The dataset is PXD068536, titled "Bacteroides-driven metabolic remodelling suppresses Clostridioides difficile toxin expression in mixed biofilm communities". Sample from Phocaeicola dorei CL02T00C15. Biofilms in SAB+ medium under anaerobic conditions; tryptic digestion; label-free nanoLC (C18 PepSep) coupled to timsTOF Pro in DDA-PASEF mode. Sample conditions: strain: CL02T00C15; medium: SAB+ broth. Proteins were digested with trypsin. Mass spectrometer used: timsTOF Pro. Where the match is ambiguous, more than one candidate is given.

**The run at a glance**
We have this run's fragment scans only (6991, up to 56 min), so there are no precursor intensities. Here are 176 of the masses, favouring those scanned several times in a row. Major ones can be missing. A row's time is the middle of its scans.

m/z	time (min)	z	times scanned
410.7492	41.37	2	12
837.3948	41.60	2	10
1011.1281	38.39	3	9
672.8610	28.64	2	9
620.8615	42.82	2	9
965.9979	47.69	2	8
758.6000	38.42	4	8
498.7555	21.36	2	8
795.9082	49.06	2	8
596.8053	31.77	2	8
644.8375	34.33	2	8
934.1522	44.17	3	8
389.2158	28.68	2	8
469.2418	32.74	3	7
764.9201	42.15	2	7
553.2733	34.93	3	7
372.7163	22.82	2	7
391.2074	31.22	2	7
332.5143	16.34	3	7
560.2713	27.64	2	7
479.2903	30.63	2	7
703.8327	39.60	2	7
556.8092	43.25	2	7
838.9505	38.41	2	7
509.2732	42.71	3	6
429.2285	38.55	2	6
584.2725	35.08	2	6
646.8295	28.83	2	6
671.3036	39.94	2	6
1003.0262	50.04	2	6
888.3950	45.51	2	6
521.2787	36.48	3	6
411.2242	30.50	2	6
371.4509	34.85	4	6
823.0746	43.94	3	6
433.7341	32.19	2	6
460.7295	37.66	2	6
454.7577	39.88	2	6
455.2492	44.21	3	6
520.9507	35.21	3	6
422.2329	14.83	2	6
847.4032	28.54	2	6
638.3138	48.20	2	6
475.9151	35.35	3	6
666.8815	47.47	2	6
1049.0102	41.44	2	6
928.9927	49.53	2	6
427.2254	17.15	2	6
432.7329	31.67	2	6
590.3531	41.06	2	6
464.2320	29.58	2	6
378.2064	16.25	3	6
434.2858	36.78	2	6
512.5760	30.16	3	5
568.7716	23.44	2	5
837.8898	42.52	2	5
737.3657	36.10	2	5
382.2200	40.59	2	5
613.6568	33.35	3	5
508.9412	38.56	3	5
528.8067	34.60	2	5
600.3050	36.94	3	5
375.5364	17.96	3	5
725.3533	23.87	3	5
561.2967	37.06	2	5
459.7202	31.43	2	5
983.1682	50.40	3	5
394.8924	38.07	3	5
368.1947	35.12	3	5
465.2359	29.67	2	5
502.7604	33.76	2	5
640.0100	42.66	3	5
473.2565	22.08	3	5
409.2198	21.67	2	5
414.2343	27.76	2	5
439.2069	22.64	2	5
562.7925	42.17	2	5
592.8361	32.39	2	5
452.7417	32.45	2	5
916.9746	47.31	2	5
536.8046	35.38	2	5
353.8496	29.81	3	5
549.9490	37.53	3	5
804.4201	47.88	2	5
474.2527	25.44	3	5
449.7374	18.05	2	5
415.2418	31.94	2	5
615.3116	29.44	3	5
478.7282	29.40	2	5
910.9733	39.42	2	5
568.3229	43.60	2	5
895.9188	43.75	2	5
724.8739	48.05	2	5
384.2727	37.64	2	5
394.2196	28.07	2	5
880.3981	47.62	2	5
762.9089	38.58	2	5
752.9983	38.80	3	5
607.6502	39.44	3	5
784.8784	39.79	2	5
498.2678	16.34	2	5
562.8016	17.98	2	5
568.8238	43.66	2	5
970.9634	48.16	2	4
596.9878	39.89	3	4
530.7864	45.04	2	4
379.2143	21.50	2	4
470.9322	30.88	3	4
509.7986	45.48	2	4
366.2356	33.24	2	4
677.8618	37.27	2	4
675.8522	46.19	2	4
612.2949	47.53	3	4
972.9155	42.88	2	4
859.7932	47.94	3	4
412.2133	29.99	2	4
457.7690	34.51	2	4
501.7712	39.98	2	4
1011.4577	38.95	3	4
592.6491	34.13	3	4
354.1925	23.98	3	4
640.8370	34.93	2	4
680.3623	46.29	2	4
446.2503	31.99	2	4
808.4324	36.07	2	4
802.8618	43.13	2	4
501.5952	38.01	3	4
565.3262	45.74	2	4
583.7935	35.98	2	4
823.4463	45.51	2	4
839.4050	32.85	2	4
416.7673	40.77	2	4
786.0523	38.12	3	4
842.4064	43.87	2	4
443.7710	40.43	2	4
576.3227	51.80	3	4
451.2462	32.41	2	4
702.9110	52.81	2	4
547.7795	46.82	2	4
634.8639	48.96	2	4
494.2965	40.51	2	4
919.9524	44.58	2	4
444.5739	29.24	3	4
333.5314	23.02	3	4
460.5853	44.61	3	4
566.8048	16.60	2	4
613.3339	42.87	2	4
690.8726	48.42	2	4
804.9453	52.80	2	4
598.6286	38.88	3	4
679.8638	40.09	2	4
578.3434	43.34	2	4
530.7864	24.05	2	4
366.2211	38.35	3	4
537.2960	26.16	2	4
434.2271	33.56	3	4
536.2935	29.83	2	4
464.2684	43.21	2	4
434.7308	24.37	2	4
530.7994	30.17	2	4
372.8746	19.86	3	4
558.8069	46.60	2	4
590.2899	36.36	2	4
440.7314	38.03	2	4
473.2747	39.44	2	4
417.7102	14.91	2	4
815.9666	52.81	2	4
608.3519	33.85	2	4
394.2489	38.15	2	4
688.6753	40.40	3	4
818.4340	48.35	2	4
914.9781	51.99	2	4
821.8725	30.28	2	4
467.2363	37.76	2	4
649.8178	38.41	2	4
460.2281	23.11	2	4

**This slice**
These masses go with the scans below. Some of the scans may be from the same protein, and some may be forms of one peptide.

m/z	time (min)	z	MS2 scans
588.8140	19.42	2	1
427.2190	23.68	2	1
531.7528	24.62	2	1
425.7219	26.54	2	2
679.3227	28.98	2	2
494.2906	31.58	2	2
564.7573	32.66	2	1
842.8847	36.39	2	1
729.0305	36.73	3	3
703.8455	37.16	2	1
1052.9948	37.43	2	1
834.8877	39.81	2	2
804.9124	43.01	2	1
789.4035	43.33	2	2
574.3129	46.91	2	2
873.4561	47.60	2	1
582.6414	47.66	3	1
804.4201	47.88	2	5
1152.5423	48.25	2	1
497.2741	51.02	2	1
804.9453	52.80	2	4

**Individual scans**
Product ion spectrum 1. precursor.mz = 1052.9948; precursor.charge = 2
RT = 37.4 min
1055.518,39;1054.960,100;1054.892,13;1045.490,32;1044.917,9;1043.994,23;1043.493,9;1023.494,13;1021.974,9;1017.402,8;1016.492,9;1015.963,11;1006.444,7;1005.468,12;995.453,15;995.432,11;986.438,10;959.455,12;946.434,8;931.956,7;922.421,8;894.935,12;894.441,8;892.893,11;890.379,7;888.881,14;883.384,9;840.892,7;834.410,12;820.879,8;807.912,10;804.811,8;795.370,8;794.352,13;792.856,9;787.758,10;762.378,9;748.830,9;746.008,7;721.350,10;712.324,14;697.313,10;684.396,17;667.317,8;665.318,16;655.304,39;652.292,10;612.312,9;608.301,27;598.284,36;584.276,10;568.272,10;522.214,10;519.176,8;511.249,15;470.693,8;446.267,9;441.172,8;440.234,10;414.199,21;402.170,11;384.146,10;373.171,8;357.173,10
What it could be: no peptide assigned

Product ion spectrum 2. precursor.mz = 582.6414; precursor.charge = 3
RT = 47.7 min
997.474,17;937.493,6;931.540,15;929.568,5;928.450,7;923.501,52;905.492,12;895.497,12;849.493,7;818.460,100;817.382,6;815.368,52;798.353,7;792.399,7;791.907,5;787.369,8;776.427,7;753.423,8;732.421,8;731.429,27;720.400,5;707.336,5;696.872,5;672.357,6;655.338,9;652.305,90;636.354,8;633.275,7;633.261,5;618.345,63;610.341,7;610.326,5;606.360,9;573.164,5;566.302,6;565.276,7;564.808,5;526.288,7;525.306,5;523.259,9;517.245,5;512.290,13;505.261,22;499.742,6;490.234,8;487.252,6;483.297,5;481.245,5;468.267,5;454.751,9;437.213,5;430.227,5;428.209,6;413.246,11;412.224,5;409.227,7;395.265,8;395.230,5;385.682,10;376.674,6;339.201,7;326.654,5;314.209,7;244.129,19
What it could be:
1. SHALNEYISLIEQTK: high
Matched peaks:
  505.261 y(4)
  618.345 y(5)
  731.429 y(6)
  818.460 y(7)
  931.540 y(8)
  523.259 b(5)
  652.305 b(6)
  326.654 b(6)²⁺
  815.368 b(7)
  928.450 b(8)
  487.252 y(4)-H2O
  244.129 y(4)-H2O²⁺
  997.474 b(9)-H2O
  787.369 a(7)
  314.209 internal-ISL

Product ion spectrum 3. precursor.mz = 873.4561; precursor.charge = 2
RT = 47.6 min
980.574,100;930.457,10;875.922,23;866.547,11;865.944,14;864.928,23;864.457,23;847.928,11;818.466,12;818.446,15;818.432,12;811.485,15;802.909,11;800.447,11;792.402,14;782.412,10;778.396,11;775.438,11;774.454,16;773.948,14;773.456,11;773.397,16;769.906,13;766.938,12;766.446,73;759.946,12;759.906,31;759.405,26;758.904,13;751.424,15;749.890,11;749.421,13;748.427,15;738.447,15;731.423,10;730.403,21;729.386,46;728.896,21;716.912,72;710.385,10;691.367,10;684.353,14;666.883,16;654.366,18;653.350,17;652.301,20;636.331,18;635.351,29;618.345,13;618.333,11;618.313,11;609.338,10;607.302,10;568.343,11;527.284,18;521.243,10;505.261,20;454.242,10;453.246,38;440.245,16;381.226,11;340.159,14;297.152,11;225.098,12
Same neutral mass as scan 2, at another charge and at about the same time. Recurring here: scan 2's b(6), y(4), y(5), y(6) and y(7).
What it could be:
1. SHALNEYISLIEQTK: fairly high
Matched peaks:
  505.261 y(4)
  618.345 y(5)
  731.423 y(6)
  818.466 y(7)
  225.098 b(2)
  652.301 b(6)
  749.890 b(13)²⁺
  800.447 y(7)-H2O
  864.457 parent-H2O²⁺
  864.928 parent-NH3²⁺

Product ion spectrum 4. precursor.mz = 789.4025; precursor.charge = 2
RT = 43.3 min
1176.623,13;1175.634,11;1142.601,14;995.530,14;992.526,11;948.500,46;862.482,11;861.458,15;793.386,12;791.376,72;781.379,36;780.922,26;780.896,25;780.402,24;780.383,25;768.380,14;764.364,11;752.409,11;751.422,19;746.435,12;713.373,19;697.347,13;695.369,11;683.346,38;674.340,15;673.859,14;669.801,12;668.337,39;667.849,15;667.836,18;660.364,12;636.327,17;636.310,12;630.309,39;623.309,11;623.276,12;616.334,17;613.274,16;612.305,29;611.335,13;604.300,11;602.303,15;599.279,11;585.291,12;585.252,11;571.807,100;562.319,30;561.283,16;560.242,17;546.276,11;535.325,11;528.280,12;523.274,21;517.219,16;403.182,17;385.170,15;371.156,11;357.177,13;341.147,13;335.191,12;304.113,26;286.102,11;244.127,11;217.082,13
What it could be:
1. TDSVNLSDLALNTSK: high
Matched peaks:
  335.191 y(3)
  562.319 y(5)
  746.435 y(7)
  861.458 y(8)
  948.500 y(9)
  1175.634 y(11)
  217.082 b(2)
  304.113 b(3)
  403.182 b(4)
  517.219 b(5)
  630.309 b(6)
  616.334 y(6)-NH3
  286.102 b(3)-H2O
  385.170 b(4)-H2O
  612.305 b(6)-H2O
  780.402 parent-H2O²⁺
  780.896 parent-NH3²⁺

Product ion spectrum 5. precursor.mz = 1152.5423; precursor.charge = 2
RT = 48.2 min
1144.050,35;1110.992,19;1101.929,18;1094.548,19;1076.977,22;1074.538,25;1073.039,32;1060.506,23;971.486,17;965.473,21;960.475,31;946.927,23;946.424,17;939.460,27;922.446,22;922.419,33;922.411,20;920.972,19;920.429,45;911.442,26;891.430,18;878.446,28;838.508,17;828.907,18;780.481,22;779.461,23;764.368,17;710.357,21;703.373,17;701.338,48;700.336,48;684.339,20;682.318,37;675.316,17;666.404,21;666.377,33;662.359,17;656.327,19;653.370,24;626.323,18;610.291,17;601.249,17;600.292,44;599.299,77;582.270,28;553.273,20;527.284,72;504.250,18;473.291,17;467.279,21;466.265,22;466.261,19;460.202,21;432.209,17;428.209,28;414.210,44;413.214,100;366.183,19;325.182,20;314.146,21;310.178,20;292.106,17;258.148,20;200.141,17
What it could be:
1. SSMNALSTGASNPFERTQFMK: very low
Matched peaks:
  553.273 y(4)
  939.460 y(7)
  920.429 b(10)
  922.446 y(7)-NH3
  1144.050 parent-NH3²⁺

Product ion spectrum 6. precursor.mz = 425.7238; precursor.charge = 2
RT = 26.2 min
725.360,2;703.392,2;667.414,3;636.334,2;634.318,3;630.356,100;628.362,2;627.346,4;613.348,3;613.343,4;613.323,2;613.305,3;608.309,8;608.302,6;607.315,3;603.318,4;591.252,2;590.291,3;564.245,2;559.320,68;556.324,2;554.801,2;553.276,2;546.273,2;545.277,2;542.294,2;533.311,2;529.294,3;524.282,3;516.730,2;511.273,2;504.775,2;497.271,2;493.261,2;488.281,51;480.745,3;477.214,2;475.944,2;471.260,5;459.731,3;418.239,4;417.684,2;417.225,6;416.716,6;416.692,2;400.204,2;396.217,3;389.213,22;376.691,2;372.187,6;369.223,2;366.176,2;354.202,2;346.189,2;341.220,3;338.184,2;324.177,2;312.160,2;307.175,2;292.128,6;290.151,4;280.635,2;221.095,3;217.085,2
What it could be:
1. GYAAVVDR: high
Matched peaks:
  389.213 y(3)
  488.281 y(4)
  559.320 y(5)
  630.356 y(6)
  221.095 b(2)
  292.128 b(3)
  372.187 y(3)-NH3
  471.260 y(4)-NH3
  542.294 y(5)-NH3
  613.323 y(6)-NH3
  416.716 parent-H2O²⁺
  341.220 internal-AAVV

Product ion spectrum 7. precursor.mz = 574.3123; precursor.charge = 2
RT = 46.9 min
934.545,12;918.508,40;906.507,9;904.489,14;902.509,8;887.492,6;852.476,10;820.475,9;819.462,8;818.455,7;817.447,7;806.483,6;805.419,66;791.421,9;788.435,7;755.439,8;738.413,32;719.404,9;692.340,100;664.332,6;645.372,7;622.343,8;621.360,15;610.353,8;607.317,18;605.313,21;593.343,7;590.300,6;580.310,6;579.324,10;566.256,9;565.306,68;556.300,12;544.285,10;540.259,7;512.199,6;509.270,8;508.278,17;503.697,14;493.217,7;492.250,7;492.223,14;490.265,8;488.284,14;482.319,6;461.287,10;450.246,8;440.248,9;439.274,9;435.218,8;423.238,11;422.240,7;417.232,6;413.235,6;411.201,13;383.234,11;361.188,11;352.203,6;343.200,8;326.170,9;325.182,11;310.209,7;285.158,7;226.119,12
What it could be:
1. QTILSLMGER: high
Matched peaks:
  361.188 y(3)
  492.223 y(4)
  605.313 y(5)
  692.340 y(6)
  805.419 y(7)
  918.508 y(8)
  343.200 b(3)
  325.182 b(3)-H2O
  326.170 b(3)-NH3
  565.306 parent-H2O²⁺

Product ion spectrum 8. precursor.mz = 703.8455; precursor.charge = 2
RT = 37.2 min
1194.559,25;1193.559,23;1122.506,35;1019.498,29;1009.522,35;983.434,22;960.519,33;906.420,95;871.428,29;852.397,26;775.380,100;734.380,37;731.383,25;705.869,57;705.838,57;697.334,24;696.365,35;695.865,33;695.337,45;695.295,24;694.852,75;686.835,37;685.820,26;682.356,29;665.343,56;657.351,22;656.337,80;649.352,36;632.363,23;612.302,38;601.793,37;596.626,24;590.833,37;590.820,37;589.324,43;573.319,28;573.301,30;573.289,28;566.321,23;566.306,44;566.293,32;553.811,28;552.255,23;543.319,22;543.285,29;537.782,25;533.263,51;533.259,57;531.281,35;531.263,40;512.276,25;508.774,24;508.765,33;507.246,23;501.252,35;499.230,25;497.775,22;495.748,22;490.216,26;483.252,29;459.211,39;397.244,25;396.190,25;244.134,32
What it could be:
1. TIASQMADAELEK: fairly high
Matched peaks:
  589.324 y(5)
  775.380 y(7)
  906.420 y(8)
  501.252 y(4)-NH3
  552.255 y(10)-H2O²⁺
  483.252 b(5)-H2O
  694.852 parent-H2O²⁺
  695.337 parent-NH3²⁺

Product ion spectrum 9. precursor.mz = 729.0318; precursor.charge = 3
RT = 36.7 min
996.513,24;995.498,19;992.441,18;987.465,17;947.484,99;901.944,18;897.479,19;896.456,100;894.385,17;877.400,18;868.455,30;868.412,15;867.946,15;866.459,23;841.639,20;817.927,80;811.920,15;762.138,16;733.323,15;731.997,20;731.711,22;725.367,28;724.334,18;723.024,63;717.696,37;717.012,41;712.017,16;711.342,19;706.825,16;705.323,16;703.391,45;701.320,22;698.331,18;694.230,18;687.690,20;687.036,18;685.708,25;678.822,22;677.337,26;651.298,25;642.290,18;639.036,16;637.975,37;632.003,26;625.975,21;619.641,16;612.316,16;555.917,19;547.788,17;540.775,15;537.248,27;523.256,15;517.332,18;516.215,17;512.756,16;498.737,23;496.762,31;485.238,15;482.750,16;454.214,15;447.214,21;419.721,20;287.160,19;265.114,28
What it could be:
1. EYTGTGKPQEVEYDALVGTK: fairly high
Matched peaks:
  517.332 y(5)
  703.391 y(7)
  866.459 y(8)
  995.498 y(9)
  547.788 y(10)²⁺
  867.946 y(16)²⁺
  896.456 y(17)²⁺
  537.248 b(10)-H2O²⁺
  651.298 b(12)-H2O²⁺
  733.323 b(13)-NH3²⁺
  265.114 a(2)
  723.024 parent-H2O³⁺
  868.455 y(16)²⁺ iso1

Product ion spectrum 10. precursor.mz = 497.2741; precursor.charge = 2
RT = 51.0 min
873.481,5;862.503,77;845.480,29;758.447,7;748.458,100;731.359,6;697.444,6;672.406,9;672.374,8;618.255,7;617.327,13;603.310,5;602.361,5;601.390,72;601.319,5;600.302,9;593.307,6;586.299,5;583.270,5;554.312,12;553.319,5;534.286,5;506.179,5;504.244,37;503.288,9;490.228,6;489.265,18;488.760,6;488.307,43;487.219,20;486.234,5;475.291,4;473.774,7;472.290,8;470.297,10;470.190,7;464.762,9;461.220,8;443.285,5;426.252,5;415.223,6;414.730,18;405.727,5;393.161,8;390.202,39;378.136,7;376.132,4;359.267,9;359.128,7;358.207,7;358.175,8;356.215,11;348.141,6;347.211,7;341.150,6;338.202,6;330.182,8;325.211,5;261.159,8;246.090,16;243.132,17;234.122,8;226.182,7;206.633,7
What it could be:
1. MNFLELVK: high
Matched peaks:
  359.267 y(3)
  488.307 y(4)
  601.390 y(5)
  748.458 y(6)
  862.503 y(7)
  246.090 b(2)
  393.161 b(3)
  470.297 y(4)-H2O
  845.480 y(7)-NH3
  376.132 b(3)-NH3
  618.255 b(5)-NH3
  488.760 parent-NH3²⁺
  243.132 internal-LE
  261.159 internal-FL
  356.215 internal-LEL
  390.202 internal-FLE
  503.288 internal-FLEL
  504.244 internal-NFLE

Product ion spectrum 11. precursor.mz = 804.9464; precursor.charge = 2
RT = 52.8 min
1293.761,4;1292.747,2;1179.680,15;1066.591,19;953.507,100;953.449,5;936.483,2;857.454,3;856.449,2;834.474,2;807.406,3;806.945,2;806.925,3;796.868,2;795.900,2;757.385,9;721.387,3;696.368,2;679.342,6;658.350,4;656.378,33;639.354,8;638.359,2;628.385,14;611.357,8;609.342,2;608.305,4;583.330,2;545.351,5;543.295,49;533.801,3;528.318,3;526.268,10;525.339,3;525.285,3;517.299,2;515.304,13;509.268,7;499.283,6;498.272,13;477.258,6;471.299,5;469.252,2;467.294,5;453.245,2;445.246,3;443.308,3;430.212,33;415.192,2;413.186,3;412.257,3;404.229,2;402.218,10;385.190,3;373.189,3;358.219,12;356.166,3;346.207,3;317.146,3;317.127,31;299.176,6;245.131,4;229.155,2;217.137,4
What it could be:
1. GQMILIPVTFYAQK: high
Matched peaks:
  346.207 y(3)
  509.268 y(4)
  757.385 y(6)
  856.449 y(7)
  953.507 y(8)
  477.258 y(8)²⁺
  1066.591 y(9)
  533.801 y(9)²⁺
  1179.680 y(10)
  1292.747 y(11)
  317.127 b(3)
  430.212 b(4)
  543.295 b(5)
  656.378 b(6)
  936.483 y(8)-NH3
  413.186 b(4)-NH3
  525.285 b(5)-H2O
  526.268 b(5)-NH3
  638.359 b(6)-H2O
  639.354 b(6)-NH3
  402.218 a(4)
  515.304 a(5)
  628.385 a(6)
  217.137 internal-MI-CO
  245.131 internal-MI
  373.189 internal-QMI
  445.246 internal-PVTF
  471.299 internal-MILI
  608.305 internal-PVTFY
  679.342 internal-PVTFYA

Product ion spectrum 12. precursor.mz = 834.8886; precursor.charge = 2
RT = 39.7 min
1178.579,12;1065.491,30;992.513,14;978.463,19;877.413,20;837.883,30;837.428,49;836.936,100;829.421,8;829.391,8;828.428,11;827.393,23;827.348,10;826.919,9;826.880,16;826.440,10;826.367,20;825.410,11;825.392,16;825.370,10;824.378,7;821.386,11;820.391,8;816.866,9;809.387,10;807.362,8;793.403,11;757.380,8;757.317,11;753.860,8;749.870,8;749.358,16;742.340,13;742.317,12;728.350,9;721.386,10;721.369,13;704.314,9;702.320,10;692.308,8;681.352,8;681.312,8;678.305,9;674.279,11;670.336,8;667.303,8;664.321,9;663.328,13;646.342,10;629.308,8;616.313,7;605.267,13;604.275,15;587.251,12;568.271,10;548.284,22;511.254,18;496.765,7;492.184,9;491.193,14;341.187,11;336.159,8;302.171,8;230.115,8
What it could be:
1. SSMNALSTGASNPFER: fairly high
Matched peaks:
  548.284 y(4)
  749.358 y(6)
  820.391 y(7)
  877.413 y(8)
  978.463 y(9)
  1065.491 y(10)
  1178.579 y(11)
  491.193 b(5)
  604.275 b(6)
  616.313 y(12)-H2O²⁺
  587.251 b(6)-NH3
  674.279 b(7)-NH3
  826.367 parent-NH3²⁺
  230.115 internal-TGA
  302.171 internal-LST

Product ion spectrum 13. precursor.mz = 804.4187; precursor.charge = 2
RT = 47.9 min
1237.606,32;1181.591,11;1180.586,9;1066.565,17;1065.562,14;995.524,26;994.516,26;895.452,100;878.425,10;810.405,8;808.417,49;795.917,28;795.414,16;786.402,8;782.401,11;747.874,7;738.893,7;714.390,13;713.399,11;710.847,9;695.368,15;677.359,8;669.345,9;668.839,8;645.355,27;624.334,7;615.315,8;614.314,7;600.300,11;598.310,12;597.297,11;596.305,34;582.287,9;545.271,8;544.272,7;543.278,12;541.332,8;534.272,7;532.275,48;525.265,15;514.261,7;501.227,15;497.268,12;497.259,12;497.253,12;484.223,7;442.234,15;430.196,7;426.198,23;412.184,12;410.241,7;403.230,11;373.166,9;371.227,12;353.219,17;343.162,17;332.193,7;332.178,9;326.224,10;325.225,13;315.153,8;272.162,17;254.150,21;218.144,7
What it could be:
1. IGTVGDAVSYIEANAK: high
Matched peaks:
  332.193 y(3)
  403.230 y(4)
  532.275 y(5)
  645.355 y(6)
  808.417 y(7)
  895.452 y(8)
  994.516 y(9)
  1065.562 y(10)
  1180.586 y(11)
  1237.606 y(12)
  668.839 y(13)²⁺
  747.874 y(15)²⁺
  272.162 b(3)
  371.227 b(4)
  543.278 b(6)
  614.314 b(7)
  514.261 y(5)-H2O
  878.425 y(8)-NH3
  582.287 y(11)-NH3²⁺
  710.847 y(14)-NH3²⁺
  254.150 b(3)-H2O
  353.219 b(4)-H2O
  410.241 b(5)-H2O
  525.265 b(6)-H2O
  596.305 b(7)-H2O
  695.368 b(8)-H2O
  782.401 b(9)-H2O
  795.414 parent-H2O²⁺
  795.917 parent-NH3²⁺
  343.162 internal-VGDA
  669.345 y(13)²⁺ iso1
  995.524 y(9) iso1
  1066.565 y(10) iso1
  1181.591 y(11) iso1

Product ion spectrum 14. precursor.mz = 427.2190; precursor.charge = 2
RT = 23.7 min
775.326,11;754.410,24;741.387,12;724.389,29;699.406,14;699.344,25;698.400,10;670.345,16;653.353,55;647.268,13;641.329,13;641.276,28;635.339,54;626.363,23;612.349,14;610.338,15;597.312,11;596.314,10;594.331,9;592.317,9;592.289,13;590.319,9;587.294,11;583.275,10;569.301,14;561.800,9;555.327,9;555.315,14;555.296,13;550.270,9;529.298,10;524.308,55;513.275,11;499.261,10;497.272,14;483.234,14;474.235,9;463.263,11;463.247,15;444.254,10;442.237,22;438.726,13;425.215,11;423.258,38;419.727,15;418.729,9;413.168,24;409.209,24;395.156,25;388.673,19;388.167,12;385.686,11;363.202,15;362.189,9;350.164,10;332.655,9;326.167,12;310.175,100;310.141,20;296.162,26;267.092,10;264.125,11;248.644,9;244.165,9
What it could be:
1. EAETLYK: high
Matched peaks:
  310.175 y(2)
  423.258 y(3)
  524.308 y(4)
  653.353 y(5)
  724.389 y(6)
  635.339 y(5)-H2O
  413.168 b(4)-H2O

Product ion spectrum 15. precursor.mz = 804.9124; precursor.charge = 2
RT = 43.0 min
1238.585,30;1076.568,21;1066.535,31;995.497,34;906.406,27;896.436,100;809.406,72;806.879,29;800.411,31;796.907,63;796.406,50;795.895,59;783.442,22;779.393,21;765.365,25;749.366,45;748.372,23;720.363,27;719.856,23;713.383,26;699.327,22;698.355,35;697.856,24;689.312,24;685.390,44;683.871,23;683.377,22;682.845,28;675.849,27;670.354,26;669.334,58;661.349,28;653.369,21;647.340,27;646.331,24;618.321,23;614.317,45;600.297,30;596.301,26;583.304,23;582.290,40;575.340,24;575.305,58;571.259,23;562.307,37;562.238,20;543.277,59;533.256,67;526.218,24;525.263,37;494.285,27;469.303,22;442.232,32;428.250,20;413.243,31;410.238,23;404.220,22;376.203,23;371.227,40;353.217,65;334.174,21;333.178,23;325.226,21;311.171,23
Relative to scan 13, this peptide measures about 0.99 Da heavier. The peaks in common include scan 13's b(4), b(6) and b(7). Moved by the same mass: scan 13's y(3) to 333.178, y(4) to 404.220, y(5) to 533.256, y(6) to 646.331, y(7) to 809.406.
What it could be:
1. IGTVGDAVSYIEAN[Deamidated]AK: fairly high
Matched peaks:
  333.178 y(3)
  404.220 y(4)
  533.256 y(5)
  646.331 y(6)
  809.406 y(7)
  896.436 y(8)
  995.497 y(9)
  1066.535 y(10)
  1238.585 y(12)
  669.334 y(13)²⁺
  719.856 y(14)²⁺
  748.372 y(15)²⁺
  371.227 b(4)
  428.250 b(5)
  543.277 b(6)
  614.317 b(7)
  713.383 b(8)
  800.411 b(9)
  1076.568 b(11)
  582.290 y(11)-H2O²⁺
  353.217 b(4)-H2O
  410.238 b(5)-H2O
  525.263 b(6)-H2O
  596.301 b(7)-H2O
  685.390 a(8)
  795.895 parent-H2O²⁺
  796.406 parent-NH3²⁺
  720.363 y(14)²⁺ iso1
  796.907 parent-NH3²⁺ iso1

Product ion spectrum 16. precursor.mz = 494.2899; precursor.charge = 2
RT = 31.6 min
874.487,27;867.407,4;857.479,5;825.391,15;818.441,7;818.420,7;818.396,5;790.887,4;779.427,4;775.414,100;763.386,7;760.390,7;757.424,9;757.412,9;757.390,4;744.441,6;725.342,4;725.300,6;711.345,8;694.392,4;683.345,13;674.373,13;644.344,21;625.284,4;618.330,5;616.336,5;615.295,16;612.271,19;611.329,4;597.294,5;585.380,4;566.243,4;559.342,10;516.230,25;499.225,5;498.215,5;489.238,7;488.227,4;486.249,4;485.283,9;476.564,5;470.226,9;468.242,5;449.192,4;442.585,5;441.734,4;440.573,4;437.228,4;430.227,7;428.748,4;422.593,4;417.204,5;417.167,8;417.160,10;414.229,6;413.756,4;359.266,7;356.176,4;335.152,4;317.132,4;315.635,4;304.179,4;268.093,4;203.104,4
What it could be:
1. IVTDEAVLK: high
Matched peaks:
  359.266 y(3)
  559.342 y(5)
  674.373 y(6)
  775.414 y(7)
  874.487 y(8)
  757.412 y(7)-H2O
  428.748 y(8)-H2O²⁺
  485.283 parent-H2O²⁺
  417.160 internal-TDEA

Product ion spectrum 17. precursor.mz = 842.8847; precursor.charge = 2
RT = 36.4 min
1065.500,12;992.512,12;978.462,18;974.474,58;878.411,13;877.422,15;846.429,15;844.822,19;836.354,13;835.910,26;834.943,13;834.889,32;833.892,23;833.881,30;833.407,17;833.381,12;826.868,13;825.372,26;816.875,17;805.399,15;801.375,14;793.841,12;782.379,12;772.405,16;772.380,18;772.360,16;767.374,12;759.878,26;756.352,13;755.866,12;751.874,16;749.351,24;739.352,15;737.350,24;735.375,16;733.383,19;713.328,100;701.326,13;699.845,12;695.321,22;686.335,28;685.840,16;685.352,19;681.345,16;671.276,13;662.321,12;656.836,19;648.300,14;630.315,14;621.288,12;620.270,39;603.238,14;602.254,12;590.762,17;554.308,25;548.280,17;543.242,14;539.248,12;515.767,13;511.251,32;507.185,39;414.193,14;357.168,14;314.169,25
Compared with scan 12, the neutral mass is about 15.99 Da heavier. The peaks in common include scan 12's y(4), y(6), y(8), y(9) and y(10). Moved by the same mass: scan 12's b(5) to 507.185, b(6) to 620.270.
What it could be:
1. SSM[Oxidation]NALSTGASNPFER: high
Matched peaks:
  548.280 y(4)
  662.321 y(5)
  749.351 y(6)
  877.422 y(8)
  978.462 y(9)
  1065.500 y(10)
  755.866 y(14)²⁺
  507.185 b(5)
  620.270 b(6)
  602.254 b(6)-H2O
  603.238 b(6)-NH3
  801.375 b(9)-CH4SO
  833.881 parent-H2O²⁺

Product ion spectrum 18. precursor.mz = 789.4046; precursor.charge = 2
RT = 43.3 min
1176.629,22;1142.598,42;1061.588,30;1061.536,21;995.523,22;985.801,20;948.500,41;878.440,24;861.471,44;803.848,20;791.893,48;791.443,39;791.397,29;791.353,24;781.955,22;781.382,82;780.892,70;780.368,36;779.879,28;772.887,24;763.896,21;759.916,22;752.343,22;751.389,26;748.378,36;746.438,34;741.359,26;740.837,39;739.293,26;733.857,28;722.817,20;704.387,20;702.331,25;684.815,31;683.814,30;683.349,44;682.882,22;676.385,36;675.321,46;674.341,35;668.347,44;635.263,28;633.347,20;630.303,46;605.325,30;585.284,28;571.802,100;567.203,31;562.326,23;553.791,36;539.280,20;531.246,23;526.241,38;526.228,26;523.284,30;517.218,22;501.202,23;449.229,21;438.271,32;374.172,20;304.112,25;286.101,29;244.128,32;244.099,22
Same precursor as scan 4 and at about the same time. Recurring here: scan 4's b(3), b(5), b(6), y(5), y(7), y(8) and y(9).
What it could be:
1. TDSVNLSDLALNTSK: high
Matched peaks:
  449.229 y(4)
  562.326 y(5)
  633.347 y(6)
  746.438 y(7)
  861.471 y(8)
  948.500 y(9)
  1061.588 y(10)
  304.112 b(3)
  517.218 b(5)
  630.303 b(6)
  286.101 b(3)-H2O
  780.892 parent-NH3²⁺

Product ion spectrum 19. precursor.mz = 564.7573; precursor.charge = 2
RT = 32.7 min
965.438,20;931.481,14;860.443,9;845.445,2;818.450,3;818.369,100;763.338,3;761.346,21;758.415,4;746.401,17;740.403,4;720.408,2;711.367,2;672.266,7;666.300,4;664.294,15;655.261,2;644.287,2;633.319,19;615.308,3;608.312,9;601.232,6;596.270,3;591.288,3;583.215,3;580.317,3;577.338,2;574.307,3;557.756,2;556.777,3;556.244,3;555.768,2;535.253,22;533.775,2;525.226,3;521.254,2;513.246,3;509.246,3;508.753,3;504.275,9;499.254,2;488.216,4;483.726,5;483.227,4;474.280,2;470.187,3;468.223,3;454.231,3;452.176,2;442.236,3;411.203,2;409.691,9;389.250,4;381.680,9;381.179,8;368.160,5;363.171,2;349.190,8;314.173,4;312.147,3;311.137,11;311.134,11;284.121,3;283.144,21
What it could be:
1. YFGPEGEMAK: high
Matched peaks:
  349.190 y(3)
  535.253 y(5)
  664.294 y(6)
  761.346 y(7)
  381.179 y(7)²⁺
  818.369 y(8)
  409.691 y(8)²⁺
  965.438 y(9)
  483.227 y(9)²⁺
  311.137 b(2)
  368.160 b(3)
  283.144 a(2)
  556.244 parent-NH3²⁺
  284.121 internal-GPE
  483.726 y(9)²⁺ iso1

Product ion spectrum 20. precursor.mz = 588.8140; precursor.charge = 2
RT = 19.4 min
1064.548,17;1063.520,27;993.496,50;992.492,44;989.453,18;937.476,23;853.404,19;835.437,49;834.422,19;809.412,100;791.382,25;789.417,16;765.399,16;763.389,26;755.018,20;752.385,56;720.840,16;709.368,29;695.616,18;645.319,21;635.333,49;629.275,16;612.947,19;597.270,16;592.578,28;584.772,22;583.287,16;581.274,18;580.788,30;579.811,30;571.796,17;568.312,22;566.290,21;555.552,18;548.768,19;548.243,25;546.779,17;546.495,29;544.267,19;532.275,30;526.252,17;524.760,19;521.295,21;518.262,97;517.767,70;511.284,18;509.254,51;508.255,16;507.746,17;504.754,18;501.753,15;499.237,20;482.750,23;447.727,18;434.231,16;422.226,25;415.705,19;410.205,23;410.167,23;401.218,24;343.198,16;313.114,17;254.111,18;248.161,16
What it could be:
1. IASAAQNVSTSK: high
Matched peaks:
  422.226 y(4)
  521.295 y(5)
  635.333 y(6)
  763.389 y(7)
  834.422 y(8)
  992.492 y(10)
  1063.520 y(11)
  532.275 y(11)²⁺
  343.198 b(4)
  579.811 parent-H2O²⁺
  993.496 y(10) iso1

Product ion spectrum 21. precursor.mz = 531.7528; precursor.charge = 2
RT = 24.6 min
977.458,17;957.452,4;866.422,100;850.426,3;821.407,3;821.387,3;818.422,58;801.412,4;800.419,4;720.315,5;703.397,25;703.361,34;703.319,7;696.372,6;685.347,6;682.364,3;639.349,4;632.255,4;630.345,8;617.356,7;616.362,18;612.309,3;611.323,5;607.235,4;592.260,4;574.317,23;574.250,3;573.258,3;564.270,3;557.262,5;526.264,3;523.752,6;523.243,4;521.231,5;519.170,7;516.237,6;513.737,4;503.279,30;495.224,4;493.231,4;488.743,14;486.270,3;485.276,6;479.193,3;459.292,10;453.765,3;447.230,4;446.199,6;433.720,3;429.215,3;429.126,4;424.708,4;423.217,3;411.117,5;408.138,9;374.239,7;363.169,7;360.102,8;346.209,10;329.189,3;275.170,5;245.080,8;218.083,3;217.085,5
What it could be:
1. DEDSIEQVK: high
Matched peaks:
  374.239 y(3)
  503.279 y(4)
  616.362 y(5)
  703.397 y(6)
  818.422 y(7)
  245.080 b(2)
  360.102 b(3)
  485.276 y(4)-H2O
  800.419 y(7)-H2O
  429.126 b(4)-H2O
  217.085 a(2)
  523.243 parent-NH3²⁺

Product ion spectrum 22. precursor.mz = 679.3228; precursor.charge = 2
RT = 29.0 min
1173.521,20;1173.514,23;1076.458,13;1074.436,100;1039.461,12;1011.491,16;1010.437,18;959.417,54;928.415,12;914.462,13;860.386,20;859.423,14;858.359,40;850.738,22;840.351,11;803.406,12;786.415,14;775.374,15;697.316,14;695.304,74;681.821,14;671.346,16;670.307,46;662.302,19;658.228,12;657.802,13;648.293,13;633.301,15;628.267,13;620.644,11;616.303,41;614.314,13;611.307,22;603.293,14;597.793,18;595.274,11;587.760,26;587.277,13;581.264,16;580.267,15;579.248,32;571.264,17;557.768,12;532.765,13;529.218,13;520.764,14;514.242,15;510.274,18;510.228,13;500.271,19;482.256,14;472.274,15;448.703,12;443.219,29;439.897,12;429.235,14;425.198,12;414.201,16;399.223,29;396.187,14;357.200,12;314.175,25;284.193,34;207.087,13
What it could be:
1. ALVDTYDNM[Oxidation]ATK: high
Matched peaks:
  580.267 y(5)
  695.304 y(6)
  858.359 y(7)
  959.417 y(8)
  1074.436 y(9)
  1173.514 y(10)
  284.193 b(3)
  399.223 b(4)
  500.271 b(5)
  1039.461 b(9)
  840.351 y(7)-H2O
  1010.437 y(9)-CH4SO
  529.218 y(9)-NH3²⁺
  482.256 b(5)-H2O
  472.274 a(5)
  670.307 parent-H2O²⁺
  429.235 internal-LVDT

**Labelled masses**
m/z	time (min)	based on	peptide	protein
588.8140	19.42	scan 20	IASAAQNVSTSK	DUF3869 domain-containing protein (A0AAX2R639)
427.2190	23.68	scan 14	EAETLYK	Membrane protein (A0A076IZC8)
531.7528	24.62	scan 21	DEDSIEQVK	DUF3869 domain-containing protein (A0AAX2R639)
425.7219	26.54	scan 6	GYAAVVDR	Membrane protein (A0A076IZC8)
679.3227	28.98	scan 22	ALVDTYDNM[Oxidation]ATK	DUF3869 domain-containing protein (A0AAX2R639)
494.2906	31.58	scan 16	IVTDEAVLK	Nitroreductase (A0AA37KGM9)
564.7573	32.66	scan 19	YFGPEGEMAK	Membrane protein (A0A076IZC8)
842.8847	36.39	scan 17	SSM[Oxidation]NALSTGASNPFER	Diguanylate cyclase (A0AA37KIR3)
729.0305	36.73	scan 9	EYTGTGKPQEVEYDALVGTK	DUF3869 domain-containing protein (A0AAX2R639)
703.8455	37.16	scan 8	TIASQMADAELEK	topA
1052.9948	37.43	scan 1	unknown	-
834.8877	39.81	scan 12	SSMNALSTGASNPFER	Diguanylate cyclase (A0AA37KIR3)
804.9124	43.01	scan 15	IGTVGDAVSYIEAN[Deamidated]AK	acpP
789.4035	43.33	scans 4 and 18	TDSVNLSDLALNTSK	topA
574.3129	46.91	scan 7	QTILSLMGER	topA
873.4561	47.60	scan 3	SHALNEYISLIEQTK	Diguanylate cyclase (A0AA37KIR3)
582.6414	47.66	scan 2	SHALNEYISLIEQTK	Diguanylate cyclase (A0AA37KIR3)
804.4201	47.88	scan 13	IGTVGDAVSYIEANAK	acpP
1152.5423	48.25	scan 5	SSMNALSTGASNPFERTQFMK (only a guess)	Diguanylate cyclase (A0AA37KIR3), if the peptide is right
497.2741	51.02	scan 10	MNFLELVK	Nitroreductase (A0AA37KGM9)
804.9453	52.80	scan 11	GQMILIPVTFYAQK	DUF3869 domain-containing protein (A0AAX2R639)

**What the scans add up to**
- Scans 2, 3, 12 and 17: 2 peptides of Diguanylate cyclase (CE91St7_42740, A0AA37KIR3). These scans cover residues 88-102 and 309-324 of its 335 residues. Scan 5 may belong here too.
- Scans 4, 7, 8 and 18: 3 peptides of DNA topoisomerase 1 (topA, A0AA95HR12). These scans cover residues 291-315 and 363-375 of its 812 residues.
- Scans 6, 14 and 19: 3 peptides of Membrane protein (CE91St7_08910, A0A076IZC8). These scans cover residues 62-68, 103-112 and 137-144 of its 171 residues.
- Scans 9, 11, 20, 21 and 22: 5 peptides of DUF3869 domain-containing protein (E1J06_15280, A0AAX2R639). These scans cover residues 108-142, 151-170 and 201-212 of its 289 residues.
- Scans 10 and 16: 2 peptides of Nitroreductase (CE91St7_23110, A0AA37KGM9). These scans cover residues 3-10 and 51-59 of its 168 residues.